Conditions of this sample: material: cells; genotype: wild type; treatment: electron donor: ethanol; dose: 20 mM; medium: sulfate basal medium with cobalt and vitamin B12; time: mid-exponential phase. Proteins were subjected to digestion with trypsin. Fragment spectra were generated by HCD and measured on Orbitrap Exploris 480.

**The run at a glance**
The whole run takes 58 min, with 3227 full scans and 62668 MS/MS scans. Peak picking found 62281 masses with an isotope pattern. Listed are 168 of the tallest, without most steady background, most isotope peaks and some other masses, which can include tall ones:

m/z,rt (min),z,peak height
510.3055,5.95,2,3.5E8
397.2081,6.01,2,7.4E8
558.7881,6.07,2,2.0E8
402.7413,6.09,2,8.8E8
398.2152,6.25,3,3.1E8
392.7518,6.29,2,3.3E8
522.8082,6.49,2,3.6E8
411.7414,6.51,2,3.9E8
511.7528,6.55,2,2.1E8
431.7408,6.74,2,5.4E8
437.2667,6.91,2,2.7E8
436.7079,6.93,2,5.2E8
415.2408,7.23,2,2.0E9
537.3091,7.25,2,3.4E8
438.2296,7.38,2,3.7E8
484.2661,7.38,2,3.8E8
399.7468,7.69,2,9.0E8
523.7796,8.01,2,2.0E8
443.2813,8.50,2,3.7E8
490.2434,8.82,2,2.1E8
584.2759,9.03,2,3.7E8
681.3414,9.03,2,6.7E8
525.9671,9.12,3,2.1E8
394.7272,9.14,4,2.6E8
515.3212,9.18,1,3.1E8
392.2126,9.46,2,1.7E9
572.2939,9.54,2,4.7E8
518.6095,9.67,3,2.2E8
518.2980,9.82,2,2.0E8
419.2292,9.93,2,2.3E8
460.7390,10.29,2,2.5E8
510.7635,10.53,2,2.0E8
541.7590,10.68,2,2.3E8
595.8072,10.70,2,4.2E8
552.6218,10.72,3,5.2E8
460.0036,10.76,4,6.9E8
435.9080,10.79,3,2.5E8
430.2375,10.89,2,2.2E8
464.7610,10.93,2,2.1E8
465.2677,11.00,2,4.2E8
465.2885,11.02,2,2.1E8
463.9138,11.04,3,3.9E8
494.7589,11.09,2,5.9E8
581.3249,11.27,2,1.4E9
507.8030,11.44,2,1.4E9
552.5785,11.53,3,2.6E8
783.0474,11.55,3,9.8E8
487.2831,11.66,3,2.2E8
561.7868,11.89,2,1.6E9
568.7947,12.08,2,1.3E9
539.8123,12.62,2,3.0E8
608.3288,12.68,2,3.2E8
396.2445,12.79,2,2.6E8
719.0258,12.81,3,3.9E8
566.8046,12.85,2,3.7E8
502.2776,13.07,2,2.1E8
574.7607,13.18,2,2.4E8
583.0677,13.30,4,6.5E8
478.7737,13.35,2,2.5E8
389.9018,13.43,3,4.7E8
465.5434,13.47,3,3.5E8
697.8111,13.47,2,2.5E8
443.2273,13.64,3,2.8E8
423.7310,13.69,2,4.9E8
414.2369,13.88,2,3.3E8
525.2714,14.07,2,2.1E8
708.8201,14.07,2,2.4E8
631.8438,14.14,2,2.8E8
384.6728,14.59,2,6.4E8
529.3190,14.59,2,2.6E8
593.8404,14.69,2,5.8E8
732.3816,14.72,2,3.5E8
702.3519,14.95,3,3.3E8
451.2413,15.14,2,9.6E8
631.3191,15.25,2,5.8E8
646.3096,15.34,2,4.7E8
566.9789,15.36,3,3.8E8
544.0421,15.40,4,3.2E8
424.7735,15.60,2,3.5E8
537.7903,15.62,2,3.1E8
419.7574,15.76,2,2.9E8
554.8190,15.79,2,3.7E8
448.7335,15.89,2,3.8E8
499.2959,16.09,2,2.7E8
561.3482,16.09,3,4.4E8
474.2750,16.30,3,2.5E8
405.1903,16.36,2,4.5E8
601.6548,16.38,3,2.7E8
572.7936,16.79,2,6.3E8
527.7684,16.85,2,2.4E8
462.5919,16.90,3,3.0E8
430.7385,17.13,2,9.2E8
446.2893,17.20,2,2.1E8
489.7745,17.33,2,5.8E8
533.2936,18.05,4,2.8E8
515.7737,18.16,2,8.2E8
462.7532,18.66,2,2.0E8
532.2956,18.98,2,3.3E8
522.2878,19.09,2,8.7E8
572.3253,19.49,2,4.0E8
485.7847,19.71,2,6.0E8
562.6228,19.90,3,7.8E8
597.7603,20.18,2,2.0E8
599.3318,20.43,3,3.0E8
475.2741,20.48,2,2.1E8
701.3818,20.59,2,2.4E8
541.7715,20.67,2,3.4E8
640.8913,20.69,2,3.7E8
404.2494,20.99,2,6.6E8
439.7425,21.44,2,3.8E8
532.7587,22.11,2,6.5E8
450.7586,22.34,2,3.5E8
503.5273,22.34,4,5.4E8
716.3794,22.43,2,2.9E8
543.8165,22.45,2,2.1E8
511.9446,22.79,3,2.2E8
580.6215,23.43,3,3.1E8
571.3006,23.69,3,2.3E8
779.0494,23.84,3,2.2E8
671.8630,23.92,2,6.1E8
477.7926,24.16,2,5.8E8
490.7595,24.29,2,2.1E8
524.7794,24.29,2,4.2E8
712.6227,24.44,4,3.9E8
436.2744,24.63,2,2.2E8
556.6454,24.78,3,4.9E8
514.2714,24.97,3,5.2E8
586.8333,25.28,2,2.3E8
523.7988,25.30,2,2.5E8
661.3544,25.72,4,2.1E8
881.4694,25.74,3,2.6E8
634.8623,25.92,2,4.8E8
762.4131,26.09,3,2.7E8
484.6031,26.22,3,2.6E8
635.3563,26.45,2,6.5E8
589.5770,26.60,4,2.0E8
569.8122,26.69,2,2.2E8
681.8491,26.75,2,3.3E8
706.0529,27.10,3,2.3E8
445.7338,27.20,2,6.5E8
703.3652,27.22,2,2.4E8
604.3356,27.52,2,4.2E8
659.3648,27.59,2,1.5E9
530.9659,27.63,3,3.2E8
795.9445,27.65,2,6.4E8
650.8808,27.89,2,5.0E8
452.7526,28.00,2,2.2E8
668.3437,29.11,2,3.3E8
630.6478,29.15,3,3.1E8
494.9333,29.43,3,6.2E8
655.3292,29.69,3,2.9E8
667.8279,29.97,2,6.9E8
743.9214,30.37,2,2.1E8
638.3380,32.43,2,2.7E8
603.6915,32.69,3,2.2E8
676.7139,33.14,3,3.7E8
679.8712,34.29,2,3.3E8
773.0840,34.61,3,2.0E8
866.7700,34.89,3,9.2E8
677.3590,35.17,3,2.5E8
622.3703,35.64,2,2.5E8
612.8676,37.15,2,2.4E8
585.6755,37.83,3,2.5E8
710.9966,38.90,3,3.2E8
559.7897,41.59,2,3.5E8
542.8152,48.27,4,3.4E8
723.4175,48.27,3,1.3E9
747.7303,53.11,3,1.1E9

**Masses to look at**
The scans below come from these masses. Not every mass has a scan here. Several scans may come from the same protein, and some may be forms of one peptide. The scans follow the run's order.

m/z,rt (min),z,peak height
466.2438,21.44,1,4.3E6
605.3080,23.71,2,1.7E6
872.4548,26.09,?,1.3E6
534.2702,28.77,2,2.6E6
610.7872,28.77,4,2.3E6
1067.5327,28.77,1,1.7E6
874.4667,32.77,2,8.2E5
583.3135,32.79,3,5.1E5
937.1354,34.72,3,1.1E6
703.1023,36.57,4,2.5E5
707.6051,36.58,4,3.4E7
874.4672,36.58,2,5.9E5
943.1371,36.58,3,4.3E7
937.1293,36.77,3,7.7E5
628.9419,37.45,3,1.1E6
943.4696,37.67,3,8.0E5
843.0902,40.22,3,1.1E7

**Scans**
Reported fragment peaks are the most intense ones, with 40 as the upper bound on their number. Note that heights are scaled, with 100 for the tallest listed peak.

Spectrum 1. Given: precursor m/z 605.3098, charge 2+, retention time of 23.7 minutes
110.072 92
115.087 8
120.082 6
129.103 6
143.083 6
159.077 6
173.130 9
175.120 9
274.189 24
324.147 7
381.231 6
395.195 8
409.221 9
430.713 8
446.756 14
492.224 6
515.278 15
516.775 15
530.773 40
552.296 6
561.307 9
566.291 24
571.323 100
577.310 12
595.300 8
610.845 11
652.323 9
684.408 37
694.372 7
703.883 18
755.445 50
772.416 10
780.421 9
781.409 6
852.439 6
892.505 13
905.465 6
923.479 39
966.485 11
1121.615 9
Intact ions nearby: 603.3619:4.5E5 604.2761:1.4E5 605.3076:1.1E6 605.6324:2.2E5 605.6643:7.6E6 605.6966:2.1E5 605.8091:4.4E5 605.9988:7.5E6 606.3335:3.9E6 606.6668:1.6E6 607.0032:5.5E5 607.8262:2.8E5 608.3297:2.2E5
Interpretation: AATGEYEDLIK, probability 0.50; alternatively something unlisted, probability 0.50
Protein: Chaperonin GroEL (groL, A0A4V0YRB5, Solidesulfovibrio carbinolicus), if the peptide is right
Fragment assignments: 115.09 a2 | 129.10 y1-18 | 143.08 b2 | 780.42 y6 | 966.49 y8

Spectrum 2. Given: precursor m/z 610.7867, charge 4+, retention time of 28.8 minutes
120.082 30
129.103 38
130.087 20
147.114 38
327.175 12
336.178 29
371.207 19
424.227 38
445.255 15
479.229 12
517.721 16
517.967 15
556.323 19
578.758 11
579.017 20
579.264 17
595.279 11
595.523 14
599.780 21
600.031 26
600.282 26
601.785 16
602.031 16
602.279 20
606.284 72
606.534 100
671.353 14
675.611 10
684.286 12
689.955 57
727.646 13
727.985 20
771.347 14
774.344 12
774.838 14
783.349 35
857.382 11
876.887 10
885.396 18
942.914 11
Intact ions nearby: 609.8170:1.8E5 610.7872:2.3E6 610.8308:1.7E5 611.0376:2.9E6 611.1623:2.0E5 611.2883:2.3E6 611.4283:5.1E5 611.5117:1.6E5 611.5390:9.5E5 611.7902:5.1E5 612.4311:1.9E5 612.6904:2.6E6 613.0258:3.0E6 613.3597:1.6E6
Interpretation: VRDGKDGFGFNAATGEYEDLIK with a calcium ion in place of two protons (+37.947 Da); the site is not settled, probability 0.40; alternatively something unlisted, probability 0.60
Protein: Chaperonin GroEL (groL, A0A4V0YRB5, Solidesulfovibrio carbinolicus), if the peptide is right
Fragment assignments: 120.08 imm(F) | 129.10 y1-18 | 130.09 y1-17 | 147.11 y1 | 327.18 b6-18^2 | 336.18 b6^2 | 371.21 b3 | 556.32 b5 | 606.28 p-18^4 | 606.53 p-17^4 | 671.35 b6 | 689.96 b19^3 | 727.65 b20^3 | 727.99 b20^3 M+1 | 774.34 y14-18^2 | 774.84 y14-17^2 | 783.35 y14^2 | 876.89 y16-17^2 | 885.40 y16^2 | 942.91 y17^2

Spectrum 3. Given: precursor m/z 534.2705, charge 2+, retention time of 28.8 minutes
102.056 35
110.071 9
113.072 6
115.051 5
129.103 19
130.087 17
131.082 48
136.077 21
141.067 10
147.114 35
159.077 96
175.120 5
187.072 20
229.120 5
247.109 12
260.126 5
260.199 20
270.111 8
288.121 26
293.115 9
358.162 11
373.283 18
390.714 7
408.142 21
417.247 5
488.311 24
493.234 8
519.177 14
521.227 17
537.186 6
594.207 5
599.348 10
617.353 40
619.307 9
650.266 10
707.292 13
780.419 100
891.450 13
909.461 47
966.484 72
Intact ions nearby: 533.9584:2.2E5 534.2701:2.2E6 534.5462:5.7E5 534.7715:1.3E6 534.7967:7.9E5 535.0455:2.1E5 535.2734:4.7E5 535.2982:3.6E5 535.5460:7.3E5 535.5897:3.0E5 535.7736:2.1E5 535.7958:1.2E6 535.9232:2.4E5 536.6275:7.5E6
Interpretation: TGEYEDLIK, probability 0.99
Protein: Chaperonin GroEL (groL, A0A4V0YRB5, Solidesulfovibrio carbinolicus)
Fragment assignments: 102.06 imm(E) | 129.10 y1-18 | 130.09 y1-17 | 131.08 a2 | 136.08 imm(Y) | 141.07 b2-18 | 147.11 y1 | 159.08 b2 | 187.07 int GE | 229.12 int DL | 260.13 a3 | 260.20 y2 | 270.11 b3-18 | 288.12 b3 | 293.12 int EY | 358.16 int EDL | 373.28 y3 | 390.71 y6^2 | 408.14 int YED | 488.31 y4 | 521.23 int YEDL | 537.19 int EYED | 599.35 y5-18 | 617.35 y5 | 780.42 y6 | 891.45 y7-18 | 909.46 y7 | 966.48 y8

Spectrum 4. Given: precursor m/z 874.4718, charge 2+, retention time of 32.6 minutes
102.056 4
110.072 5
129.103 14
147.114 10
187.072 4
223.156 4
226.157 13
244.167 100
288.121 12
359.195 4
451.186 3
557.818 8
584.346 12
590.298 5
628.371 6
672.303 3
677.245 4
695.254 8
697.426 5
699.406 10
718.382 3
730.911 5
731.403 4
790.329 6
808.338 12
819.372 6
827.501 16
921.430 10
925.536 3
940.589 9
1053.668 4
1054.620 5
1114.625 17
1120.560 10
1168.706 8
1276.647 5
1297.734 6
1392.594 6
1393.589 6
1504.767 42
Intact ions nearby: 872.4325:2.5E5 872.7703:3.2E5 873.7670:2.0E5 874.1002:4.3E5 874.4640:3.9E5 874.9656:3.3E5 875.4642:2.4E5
Compared with scan 3, the neutral mass is about 680.40 Da heavier. The peaks in common include that scan's b3 and y1. Shifted by that mass, divided by the ion's charge: that scan's y2 to 940.59 (y9 here), y3 to 1053.67 (y10 here), y4 to 1168.71 (y11 here), y5 to 1297.73 (y12 here), y6^2 to 730.91 (y13^2 here).
Interpretation: TGEYEDLIKAGVIDPK, probability 0.90
Protein: Chaperonin GroEL (groL, A0A4V0YRB5, Solidesulfovibrio carbinolicus)
Fragment assignments: 102.06 imm(E) | 129.10 y1-18 | 147.11 y1 | 187.07 int GE | 226.16 y2-18 | 244.17 y2 | 288.12 b3 | 359.20 y3 | 451.19 b4 | 628.37 y6 | 677.25 b6-18 | 695.25 b6 | 699.41 y7 | 730.91 y13^2 | 790.33 b7-18 | 808.34 b7 | 827.50 y8 | 921.43 b8 | 940.59 y9 | 1053.67 y10 | 1120.56 b10 | 1168.71 y11 | 1276.65 b12 | 1297.73 y12 | 1504.77 b14

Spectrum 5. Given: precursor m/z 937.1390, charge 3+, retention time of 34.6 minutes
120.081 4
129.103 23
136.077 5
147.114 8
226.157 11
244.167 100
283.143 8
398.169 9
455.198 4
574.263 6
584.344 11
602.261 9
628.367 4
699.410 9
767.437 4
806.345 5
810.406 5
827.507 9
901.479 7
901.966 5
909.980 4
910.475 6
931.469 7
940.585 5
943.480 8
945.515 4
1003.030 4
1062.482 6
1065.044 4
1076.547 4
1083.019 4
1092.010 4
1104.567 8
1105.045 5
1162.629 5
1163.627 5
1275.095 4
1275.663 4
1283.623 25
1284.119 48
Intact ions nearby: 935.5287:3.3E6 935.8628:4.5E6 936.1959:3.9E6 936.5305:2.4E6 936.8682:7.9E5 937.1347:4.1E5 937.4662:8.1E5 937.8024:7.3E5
Compared with scan 4, the neutral mass is about 1061.47 Da heavier. The peaks in common include scan 4's y1, y2, y6, y7, y8 and y9.
Interpretation: D(-h2o)GKDGFGFNAATGEYEDLIKAGVIDPK, probability 0.60; alternatively DGKD(-h2o)GFGFNAATGEYEDLIKAGVIDPK, probability 0.25
Same sequence; the site is what is uncertain.
Protein: Chaperonin GroEL (groL, A0A4V0YRB5, Solidesulfovibrio carbinolicus)
Fragment assignments (first sequence): 120.08 imm(F) | 129.10 y1-18 | 136.08 imm(Y) | 147.11 y1 | 226.16 y2-18 | 244.17 y2 | 283.14 b3 | 398.17 b4 | 455.20 b5 | 574.26 a6 | 602.26 b6 | 628.37 y6 | 699.41 y7 | 806.35 b8 | 827.51 y8 | 901.48 y17-17^2 | 909.98 y17^2 | 910.48 y17^2 M+1 | 931.47 p-17^3 | 940.59 y9 | 945.52 y18^2 | 1062.48 b11 | 1083.02 b21-17^2 | 1104.57 y21^2 | 1275.10 b25-17^2 | 1283.62 b25^2 | 1284.12 b25^2 M+1

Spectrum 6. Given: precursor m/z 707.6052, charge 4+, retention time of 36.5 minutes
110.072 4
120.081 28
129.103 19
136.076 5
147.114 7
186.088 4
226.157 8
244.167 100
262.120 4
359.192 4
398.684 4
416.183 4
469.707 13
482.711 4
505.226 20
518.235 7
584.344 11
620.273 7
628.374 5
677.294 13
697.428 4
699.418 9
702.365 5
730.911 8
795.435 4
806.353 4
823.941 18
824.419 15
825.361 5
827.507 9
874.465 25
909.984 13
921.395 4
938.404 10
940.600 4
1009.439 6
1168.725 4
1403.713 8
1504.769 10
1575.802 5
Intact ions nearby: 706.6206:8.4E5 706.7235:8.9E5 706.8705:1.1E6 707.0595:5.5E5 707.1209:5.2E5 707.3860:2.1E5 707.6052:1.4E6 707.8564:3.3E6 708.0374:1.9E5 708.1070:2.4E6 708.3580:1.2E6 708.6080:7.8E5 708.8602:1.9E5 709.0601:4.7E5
Relative to scan 4, the neutral mass is about 1079.46 Da heavier. The peaks in common include scan 4's y1, y2, y3, y6, y7, y8, y9 and y13^2.
Interpretation: DGKDGFGFNAATGEYEDLIKAGVIDPK, probability 0.99
Protein: Chaperonin GroEL (groL, A0A4V0YRB5, Solidesulfovibrio carbinolicus)
Fragment assignments: 120.08 imm(F) | 129.10 y1-18 | 136.08 imm(Y) | 147.11 y1 | 186.09 int NA | 226.16 y2-18 | 244.17 y2 | 262.12 int FN | 359.19 y3 | 416.18 b4 | 469.71 b9^2 | 505.23 b10^2 | 620.27 b6 | 628.37 y6 | 677.29 b7 | 699.42 y7 | 730.91 y13^2 | 795.44 y14^2 | 806.35 b8-18 | 823.94 y15^2 | 827.51 y8 | 874.47 y16^2 | 909.98 y17^2 | 921.40 b9-17 | 938.40 b9 | 940.60 y9 | 1009.44 b10

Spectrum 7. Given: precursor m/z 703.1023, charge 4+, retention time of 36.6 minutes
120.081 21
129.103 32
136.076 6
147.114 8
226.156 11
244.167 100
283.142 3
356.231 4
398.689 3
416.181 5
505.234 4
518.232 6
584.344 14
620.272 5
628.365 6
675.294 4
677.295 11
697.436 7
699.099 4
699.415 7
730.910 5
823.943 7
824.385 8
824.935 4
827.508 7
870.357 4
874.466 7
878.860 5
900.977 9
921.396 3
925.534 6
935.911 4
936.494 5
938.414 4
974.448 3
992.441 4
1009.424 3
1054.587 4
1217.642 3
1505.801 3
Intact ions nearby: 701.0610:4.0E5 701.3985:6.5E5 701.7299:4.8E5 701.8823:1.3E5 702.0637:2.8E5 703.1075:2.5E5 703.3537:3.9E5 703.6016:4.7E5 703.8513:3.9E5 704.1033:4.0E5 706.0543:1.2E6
Against scan 6, this peptide measures about 18.01 Da lighter. The peaks in common include that scan's b10^2, y1, y2, y6, y7, y8, y13^2 and y15^2. Moved by the same mass, divided by the ion's charge: scan 6's y17^2 to 900.98.
Interpretation: DGKDGFGFNAAT(-h2o)GEYEDLIKAGVIDPK, probability 0.65; alternatively something unlisted, probability 0.35
Protein: Chaperonin GroEL (groL, A0A4V0YRB5, Solidesulfovibrio carbinolicus), if the peptide is right
Fragment assignments: 120.08 imm(F) | 129.10 y1-18 | 136.08 imm(Y) | 147.11 y1 | 226.16 y2-18 | 244.17 y2 | 283.14 b3-18 | 356.23 int KAGV | 416.18 b4 | 505.23 b10^2 | 620.27 b6 | 628.37 y6 | 675.29 b14^2 | 677.30 b7 | 699.42 y7 | 730.91 y13^2 | 823.94 y15^2 | 827.51 y8 | 870.36 b17-17^2 | 878.86 b17^2 | 900.98 y17^2 | 921.40 b9-17 | 936.49 y18^2 | 938.41 b9 | 1009.42 b10

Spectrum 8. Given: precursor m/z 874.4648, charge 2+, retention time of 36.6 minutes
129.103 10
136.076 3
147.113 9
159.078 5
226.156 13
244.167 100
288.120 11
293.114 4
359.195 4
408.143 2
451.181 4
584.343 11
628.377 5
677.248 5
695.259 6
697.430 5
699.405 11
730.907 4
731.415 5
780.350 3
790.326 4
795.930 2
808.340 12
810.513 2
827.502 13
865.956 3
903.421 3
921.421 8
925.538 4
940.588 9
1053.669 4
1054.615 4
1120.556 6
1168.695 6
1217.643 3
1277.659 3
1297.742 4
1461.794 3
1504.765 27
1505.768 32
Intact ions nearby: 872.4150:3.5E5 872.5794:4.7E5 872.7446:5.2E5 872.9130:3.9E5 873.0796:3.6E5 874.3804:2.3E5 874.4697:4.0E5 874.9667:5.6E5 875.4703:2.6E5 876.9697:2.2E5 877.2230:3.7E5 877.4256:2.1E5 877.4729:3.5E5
Same precursor as scan 4, but 4 min later. Shared peaks include scan 4's y6, y7, y8, y9, y10, y11, y12 and y13^2.
Interpretation: TGEYEDLIKAGVIDPK, probability 0.99
Protein: Chaperonin GroEL (groL, A0A4V0YRB5, Solidesulfovibrio carbinolicus)
Fragment assignments: 129.10 y1-18 | 136.08 imm(Y) | 147.11 y1 | 159.08 b2 | 226.16 y2-18 | 244.17 y2 | 288.12 b3 | 293.11 int EY | 359.20 y3 | 408.14 int YED | 451.18 b4 | 628.38 y6 | 677.25 b6-18 | 695.26 b6 | 699.41 y7 | 730.91 y13^2 | 731.42 y13^2 M+1 | 780.35 a7 | 790.33 b7-18 | 808.34 b7 | 827.50 y8 | 865.96 p-17^2 | 903.42 b8-18 | 921.42 b8 | 940.59 y9 | 1053.67 y10 | 1120.56 b10 | 1168.70 y11 | 1297.74 y12 | 1504.77 b14 | 1505.77 b14 M+1

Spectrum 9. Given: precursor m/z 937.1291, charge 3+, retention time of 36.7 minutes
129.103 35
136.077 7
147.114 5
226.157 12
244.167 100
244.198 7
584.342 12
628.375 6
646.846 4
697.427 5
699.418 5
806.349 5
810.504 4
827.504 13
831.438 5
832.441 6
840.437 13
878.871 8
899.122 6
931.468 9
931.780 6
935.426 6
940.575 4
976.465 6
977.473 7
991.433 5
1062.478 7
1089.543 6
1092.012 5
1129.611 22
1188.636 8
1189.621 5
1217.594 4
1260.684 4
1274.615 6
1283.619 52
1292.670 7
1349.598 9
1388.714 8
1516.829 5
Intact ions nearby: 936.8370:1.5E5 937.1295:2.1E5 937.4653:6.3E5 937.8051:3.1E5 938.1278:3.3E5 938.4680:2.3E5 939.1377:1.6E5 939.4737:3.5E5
Interpretation: DGKD(-h2o)GFGFNAATGEYEDLIKAGVIDPK, probability 0.20; alternatively D(-h2o)GKDGFGFNAATGEYEDLIKAGVIDPK, probability 0.20; alternatively something unlisted, probability 0.60
Same sequence; the site is what is uncertain.
Protein: Chaperonin GroEL (groL, A0A4V0YRB5, Solidesulfovibrio carbinolicus), if the peptide is right
Fragment assignments (first sequence): 129.10 y1-18 | 136.08 imm(Y) | 147.11 y1 | 226.16 y2-18 | 244.17 y2 | 628.38 y6 | 699.42 y7 | 806.35 b8 | 827.50 y8 | 878.87 b17^2 | 931.47 p-17^3 | 940.58 y9 | 991.43 b10 | 1062.48 b11 | 1217.59 b24-17^2 | 1274.62 b25-18^2 | 1283.62 b25^2 | 1349.60 b14

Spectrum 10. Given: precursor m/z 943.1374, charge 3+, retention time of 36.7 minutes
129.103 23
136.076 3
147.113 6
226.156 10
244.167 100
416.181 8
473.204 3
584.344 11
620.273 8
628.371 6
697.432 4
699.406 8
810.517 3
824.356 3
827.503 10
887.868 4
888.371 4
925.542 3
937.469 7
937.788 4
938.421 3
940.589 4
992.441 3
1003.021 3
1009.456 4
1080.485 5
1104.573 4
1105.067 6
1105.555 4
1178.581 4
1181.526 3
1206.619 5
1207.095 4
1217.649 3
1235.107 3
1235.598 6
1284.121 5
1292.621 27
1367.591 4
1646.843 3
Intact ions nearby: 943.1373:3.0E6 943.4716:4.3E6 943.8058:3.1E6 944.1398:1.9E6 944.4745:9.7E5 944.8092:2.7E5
The same neutral mass as scan 6, in a different charge state and at about the same time. Shared peaks include that scan's b9, b10, y1, y2, y6, y7, y8 and y9.
Interpretation: DGKDGFGFNAATGEYEDLIKAGVIDPK, probability 0.99
Protein: Chaperonin GroEL (groL, A0A4V0YRB5, Solidesulfovibrio carbinolicus)
Fragment assignments: 129.10 y1-18 | 136.08 imm(Y) | 147.11 y1 | 226.16 y2-18 | 244.17 y2 | 416.18 b4 | 473.20 b5 | 620.27 b6 | 628.37 y6 | 699.41 y7 | 824.36 b8 | 827.50 y8 | 887.87 b17^2 | 888.37 b17^2 M+1 | 937.47 p-17^3 | 938.42 b9 | 940.59 y9 | 992.44 b19-17^2 | 1009.46 b10 | 1080.49 b11 | 1104.57 y21^2 | 1105.07 y21^2 M+1 | 1178.58 b23^2 | 1181.53 b12 | 1206.62 y23^2 | 1235.11 b24^2 | 1284.12 b25-17^2 | 1292.62 b25^2 | 1367.59 b14

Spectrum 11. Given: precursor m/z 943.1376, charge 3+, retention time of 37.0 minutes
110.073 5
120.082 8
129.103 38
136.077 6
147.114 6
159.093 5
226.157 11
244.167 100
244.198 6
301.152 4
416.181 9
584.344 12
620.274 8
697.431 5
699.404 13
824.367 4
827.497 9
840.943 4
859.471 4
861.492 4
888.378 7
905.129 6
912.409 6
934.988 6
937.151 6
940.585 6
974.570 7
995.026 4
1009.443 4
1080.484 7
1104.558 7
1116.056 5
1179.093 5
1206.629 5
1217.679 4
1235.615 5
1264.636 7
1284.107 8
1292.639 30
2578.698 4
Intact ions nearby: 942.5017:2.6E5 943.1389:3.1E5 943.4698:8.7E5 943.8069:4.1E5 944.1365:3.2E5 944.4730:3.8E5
The same precursor as scan 10 and at about the same time. Recurring here: that scan's b25^2, y1, y2, y7, y8, y9, y21^2 and y23^2.
Interpretation: DGKDGFGFNAATGEYEDLIKAGVIDPK, probability 0.90
Protein: Chaperonin GroEL (groL, A0A4V0YRB5, Solidesulfovibrio carbinolicus)
Fragment assignments: 120.08 imm(F) | 129.10 y1-18 | 136.08 imm(Y) | 147.11 y1 | 226.16 y2-18 | 244.17 y2 | 301.15 b3 | 416.18 b4 | 620.27 b6 | 699.40 y7 | 824.37 b8 | 827.50 y8 | 937.15 p-18^3 | 940.59 y9 | 1009.44 b10 | 1080.48 b11 | 1104.56 y21^2 | 1206.63 y23^2 | 1284.11 b25-17^2 | 1292.64 b25^2

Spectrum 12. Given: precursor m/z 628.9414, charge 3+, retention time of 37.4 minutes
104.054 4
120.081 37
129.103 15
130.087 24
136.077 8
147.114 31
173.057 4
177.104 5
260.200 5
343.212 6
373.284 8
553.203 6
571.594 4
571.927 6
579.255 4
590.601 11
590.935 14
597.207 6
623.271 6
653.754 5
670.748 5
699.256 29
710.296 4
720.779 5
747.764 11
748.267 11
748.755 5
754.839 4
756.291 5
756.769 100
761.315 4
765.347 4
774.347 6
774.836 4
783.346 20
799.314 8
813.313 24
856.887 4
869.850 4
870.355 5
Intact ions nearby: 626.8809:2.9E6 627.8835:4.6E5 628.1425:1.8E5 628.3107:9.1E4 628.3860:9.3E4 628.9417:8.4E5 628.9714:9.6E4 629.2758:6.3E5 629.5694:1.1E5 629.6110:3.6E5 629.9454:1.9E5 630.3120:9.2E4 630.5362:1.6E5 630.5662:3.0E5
Interpretation: DGFGFNAATGEYEDLIK, carrying a calcium ion in place of two protons (+37.947 Da) at an undetermined site, probability 0.40; alternatively something unlisted, probability 0.60
Protein: Chaperonin GroEL (groL, A0A4V0YRB5, Solidesulfovibrio carbinolicus), if the peptide is right
Fragment assignments: 120.08 imm(F) | 129.10 y1-18 | 130.09 y1-17 | 136.08 imm(Y) | 147.11 y1 | 173.06 b2 | 260.20 y2 | 373.28 y3 | 571.59 y15^3 | 571.93 y15^3 M+1 | 590.60 y16^3 | 590.94 y16^3 M+1 | 623.27 p-17^3 | 754.84 y13^2 | 774.35 y14-18^2 | 774.84 y14-17^2 | 783.35 y14^2 | 856.89 y15^2

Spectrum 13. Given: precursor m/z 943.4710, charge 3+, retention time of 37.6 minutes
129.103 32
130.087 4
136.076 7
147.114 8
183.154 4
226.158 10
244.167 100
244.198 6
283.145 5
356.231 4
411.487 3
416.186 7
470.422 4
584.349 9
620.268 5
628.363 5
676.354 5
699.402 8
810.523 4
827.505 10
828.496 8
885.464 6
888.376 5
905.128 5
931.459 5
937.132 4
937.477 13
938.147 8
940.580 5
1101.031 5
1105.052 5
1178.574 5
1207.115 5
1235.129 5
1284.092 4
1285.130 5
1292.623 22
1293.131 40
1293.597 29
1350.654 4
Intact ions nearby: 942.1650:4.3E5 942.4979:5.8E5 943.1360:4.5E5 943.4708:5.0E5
Interpretation: DGKDGFGFNAATGEYEDLIKAGVIDPK via the M+1 peak, probability 0.80; alternatively DGKDGFGFN(deam)AATGEYEDLIKAGVIDPK, probability 0.10; alternatively something unlisted, probability 0.10
The 1 Da shift has two readings: isotope or deamidation.
Protein: Chaperonin GroEL (groL, A0A4V0YRB5, Solidesulfovibrio carbinolicus)
Fragment assignments (first sequence): 129.10 y1-18 | 130.09 y1-17 | 136.08 imm(Y) | 147.11 y1 | 226.16 y2-18 | 244.17 y2 | 283.15 b3-18 | 356.23 int KAGV | 416.19 b4 | 620.27 b6 | 628.36 y6 | 699.40 y7 | 827.51 y8 | 937.13 p-18^3 | 937.48 p-17^3 | 940.58 y9 | 1178.57 b23^2 | 1235.13 b24^2 | 1284.09 b25-17^2 | 1292.62 b25^2 | 1293.13 b25^2 M+1

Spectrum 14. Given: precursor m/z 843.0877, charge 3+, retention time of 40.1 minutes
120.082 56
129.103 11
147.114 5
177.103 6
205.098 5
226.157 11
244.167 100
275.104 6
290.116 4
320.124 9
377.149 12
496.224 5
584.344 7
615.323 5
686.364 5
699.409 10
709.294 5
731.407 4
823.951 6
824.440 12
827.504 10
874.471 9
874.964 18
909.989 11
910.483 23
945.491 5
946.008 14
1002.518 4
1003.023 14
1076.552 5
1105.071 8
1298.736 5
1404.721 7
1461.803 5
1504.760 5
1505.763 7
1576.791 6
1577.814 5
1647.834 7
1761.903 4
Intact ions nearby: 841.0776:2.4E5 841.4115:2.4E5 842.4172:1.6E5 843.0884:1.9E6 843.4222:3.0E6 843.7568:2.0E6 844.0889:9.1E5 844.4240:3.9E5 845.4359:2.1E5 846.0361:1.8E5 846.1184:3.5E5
Against scan 10, the neutral mass is about 300.15 Da lighter. Recurring here: scan 10's y1, y2, y7 and y8. Shifted by that mass: scan 10's b6 to 320.12 (b3 here), b10 to 709.29 (b7 here).
Interpretation: DGFGFNAATGEYEDLIKAGVIDPK, probability 0.90
Protein: Chaperonin GroEL (groL, A0A4V0YRB5, Solidesulfovibrio carbinolicus)
Fragment assignments: 120.08 imm(F) | 129.10 y1-18 | 147.11 y1 | 177.10 int GF-28 | 205.10 int GF | 226.16 y2-18 | 244.17 y2 | 320.12 b3 | 377.15 b4 | 699.41 y7 | 709.29 b7 | 823.95 y15^2 | 827.50 y8 | 874.47 y16^2 | 909.99 y17^2 | 910.48 y17^2 M+1 | 945.49 y18^2 | 1002.52 y19^2

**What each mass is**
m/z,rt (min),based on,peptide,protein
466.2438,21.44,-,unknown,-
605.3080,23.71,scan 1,AATGEYEDLIK (uncertain),"groL, if the peptide is right"
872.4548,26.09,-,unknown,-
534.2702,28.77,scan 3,TGEYEDLIK,groL
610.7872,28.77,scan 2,"VRDGKDGFGFNAATGEYEDLIK, carrying a calcium ion in place of two protons (+37.947 Da) at an undetermined site (only a guess)","groL, if the peptide is right"
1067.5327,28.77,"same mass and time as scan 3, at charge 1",TGEYEDLIK,groL
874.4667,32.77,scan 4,TGEYEDLIKAGVIDPK,groL
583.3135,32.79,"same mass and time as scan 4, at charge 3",TGEYEDLIKAGVIDPK,groL
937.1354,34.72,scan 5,D(-h2o)GKDGFGFNAATGEYEDLIKAGVIDPK (site uncertain),groL
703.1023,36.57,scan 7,DGKDGFGFNAAT(-h2o)GEYEDLIKAGVIDPK (uncertain),"groL, if the peptide is right"
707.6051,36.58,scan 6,DGKDGFGFNAATGEYEDLIKAGVIDPK,groL
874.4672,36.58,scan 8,TGEYEDLIKAGVIDPK,groL
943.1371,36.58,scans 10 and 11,DGKDGFGFNAATGEYEDLIKAGVIDPK,groL
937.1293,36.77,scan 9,DGKD(-h2o)GFGFNAATGEYEDLIKAGVIDPK (only a guess),"groL, if the peptide is right"
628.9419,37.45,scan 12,DGFGFNAATGEYEDLIK with a calcium ion in place of two protons (+37.947 Da); the site is not settled (only a guess),"groL, if the peptide is right"
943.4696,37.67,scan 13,DGKDGFGFNAATGEYEDLIKAGVIDPK via the M+1 peak (uncertain),groL
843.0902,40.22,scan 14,DGFGFNAATGEYEDLIKAGVIDPK,groL

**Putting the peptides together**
- Scans 3, 4, 5, 6, 8, 10, 11, 13 and 14: 4 peptides of Chaperonin GroEL (groL, A0A4V0YRB5, Solidesulfovibrio carbinolicus). These scans cover residues 471-497 of its 546 residues. Scans 1, 2, 7, 9 and 12 may belong here too.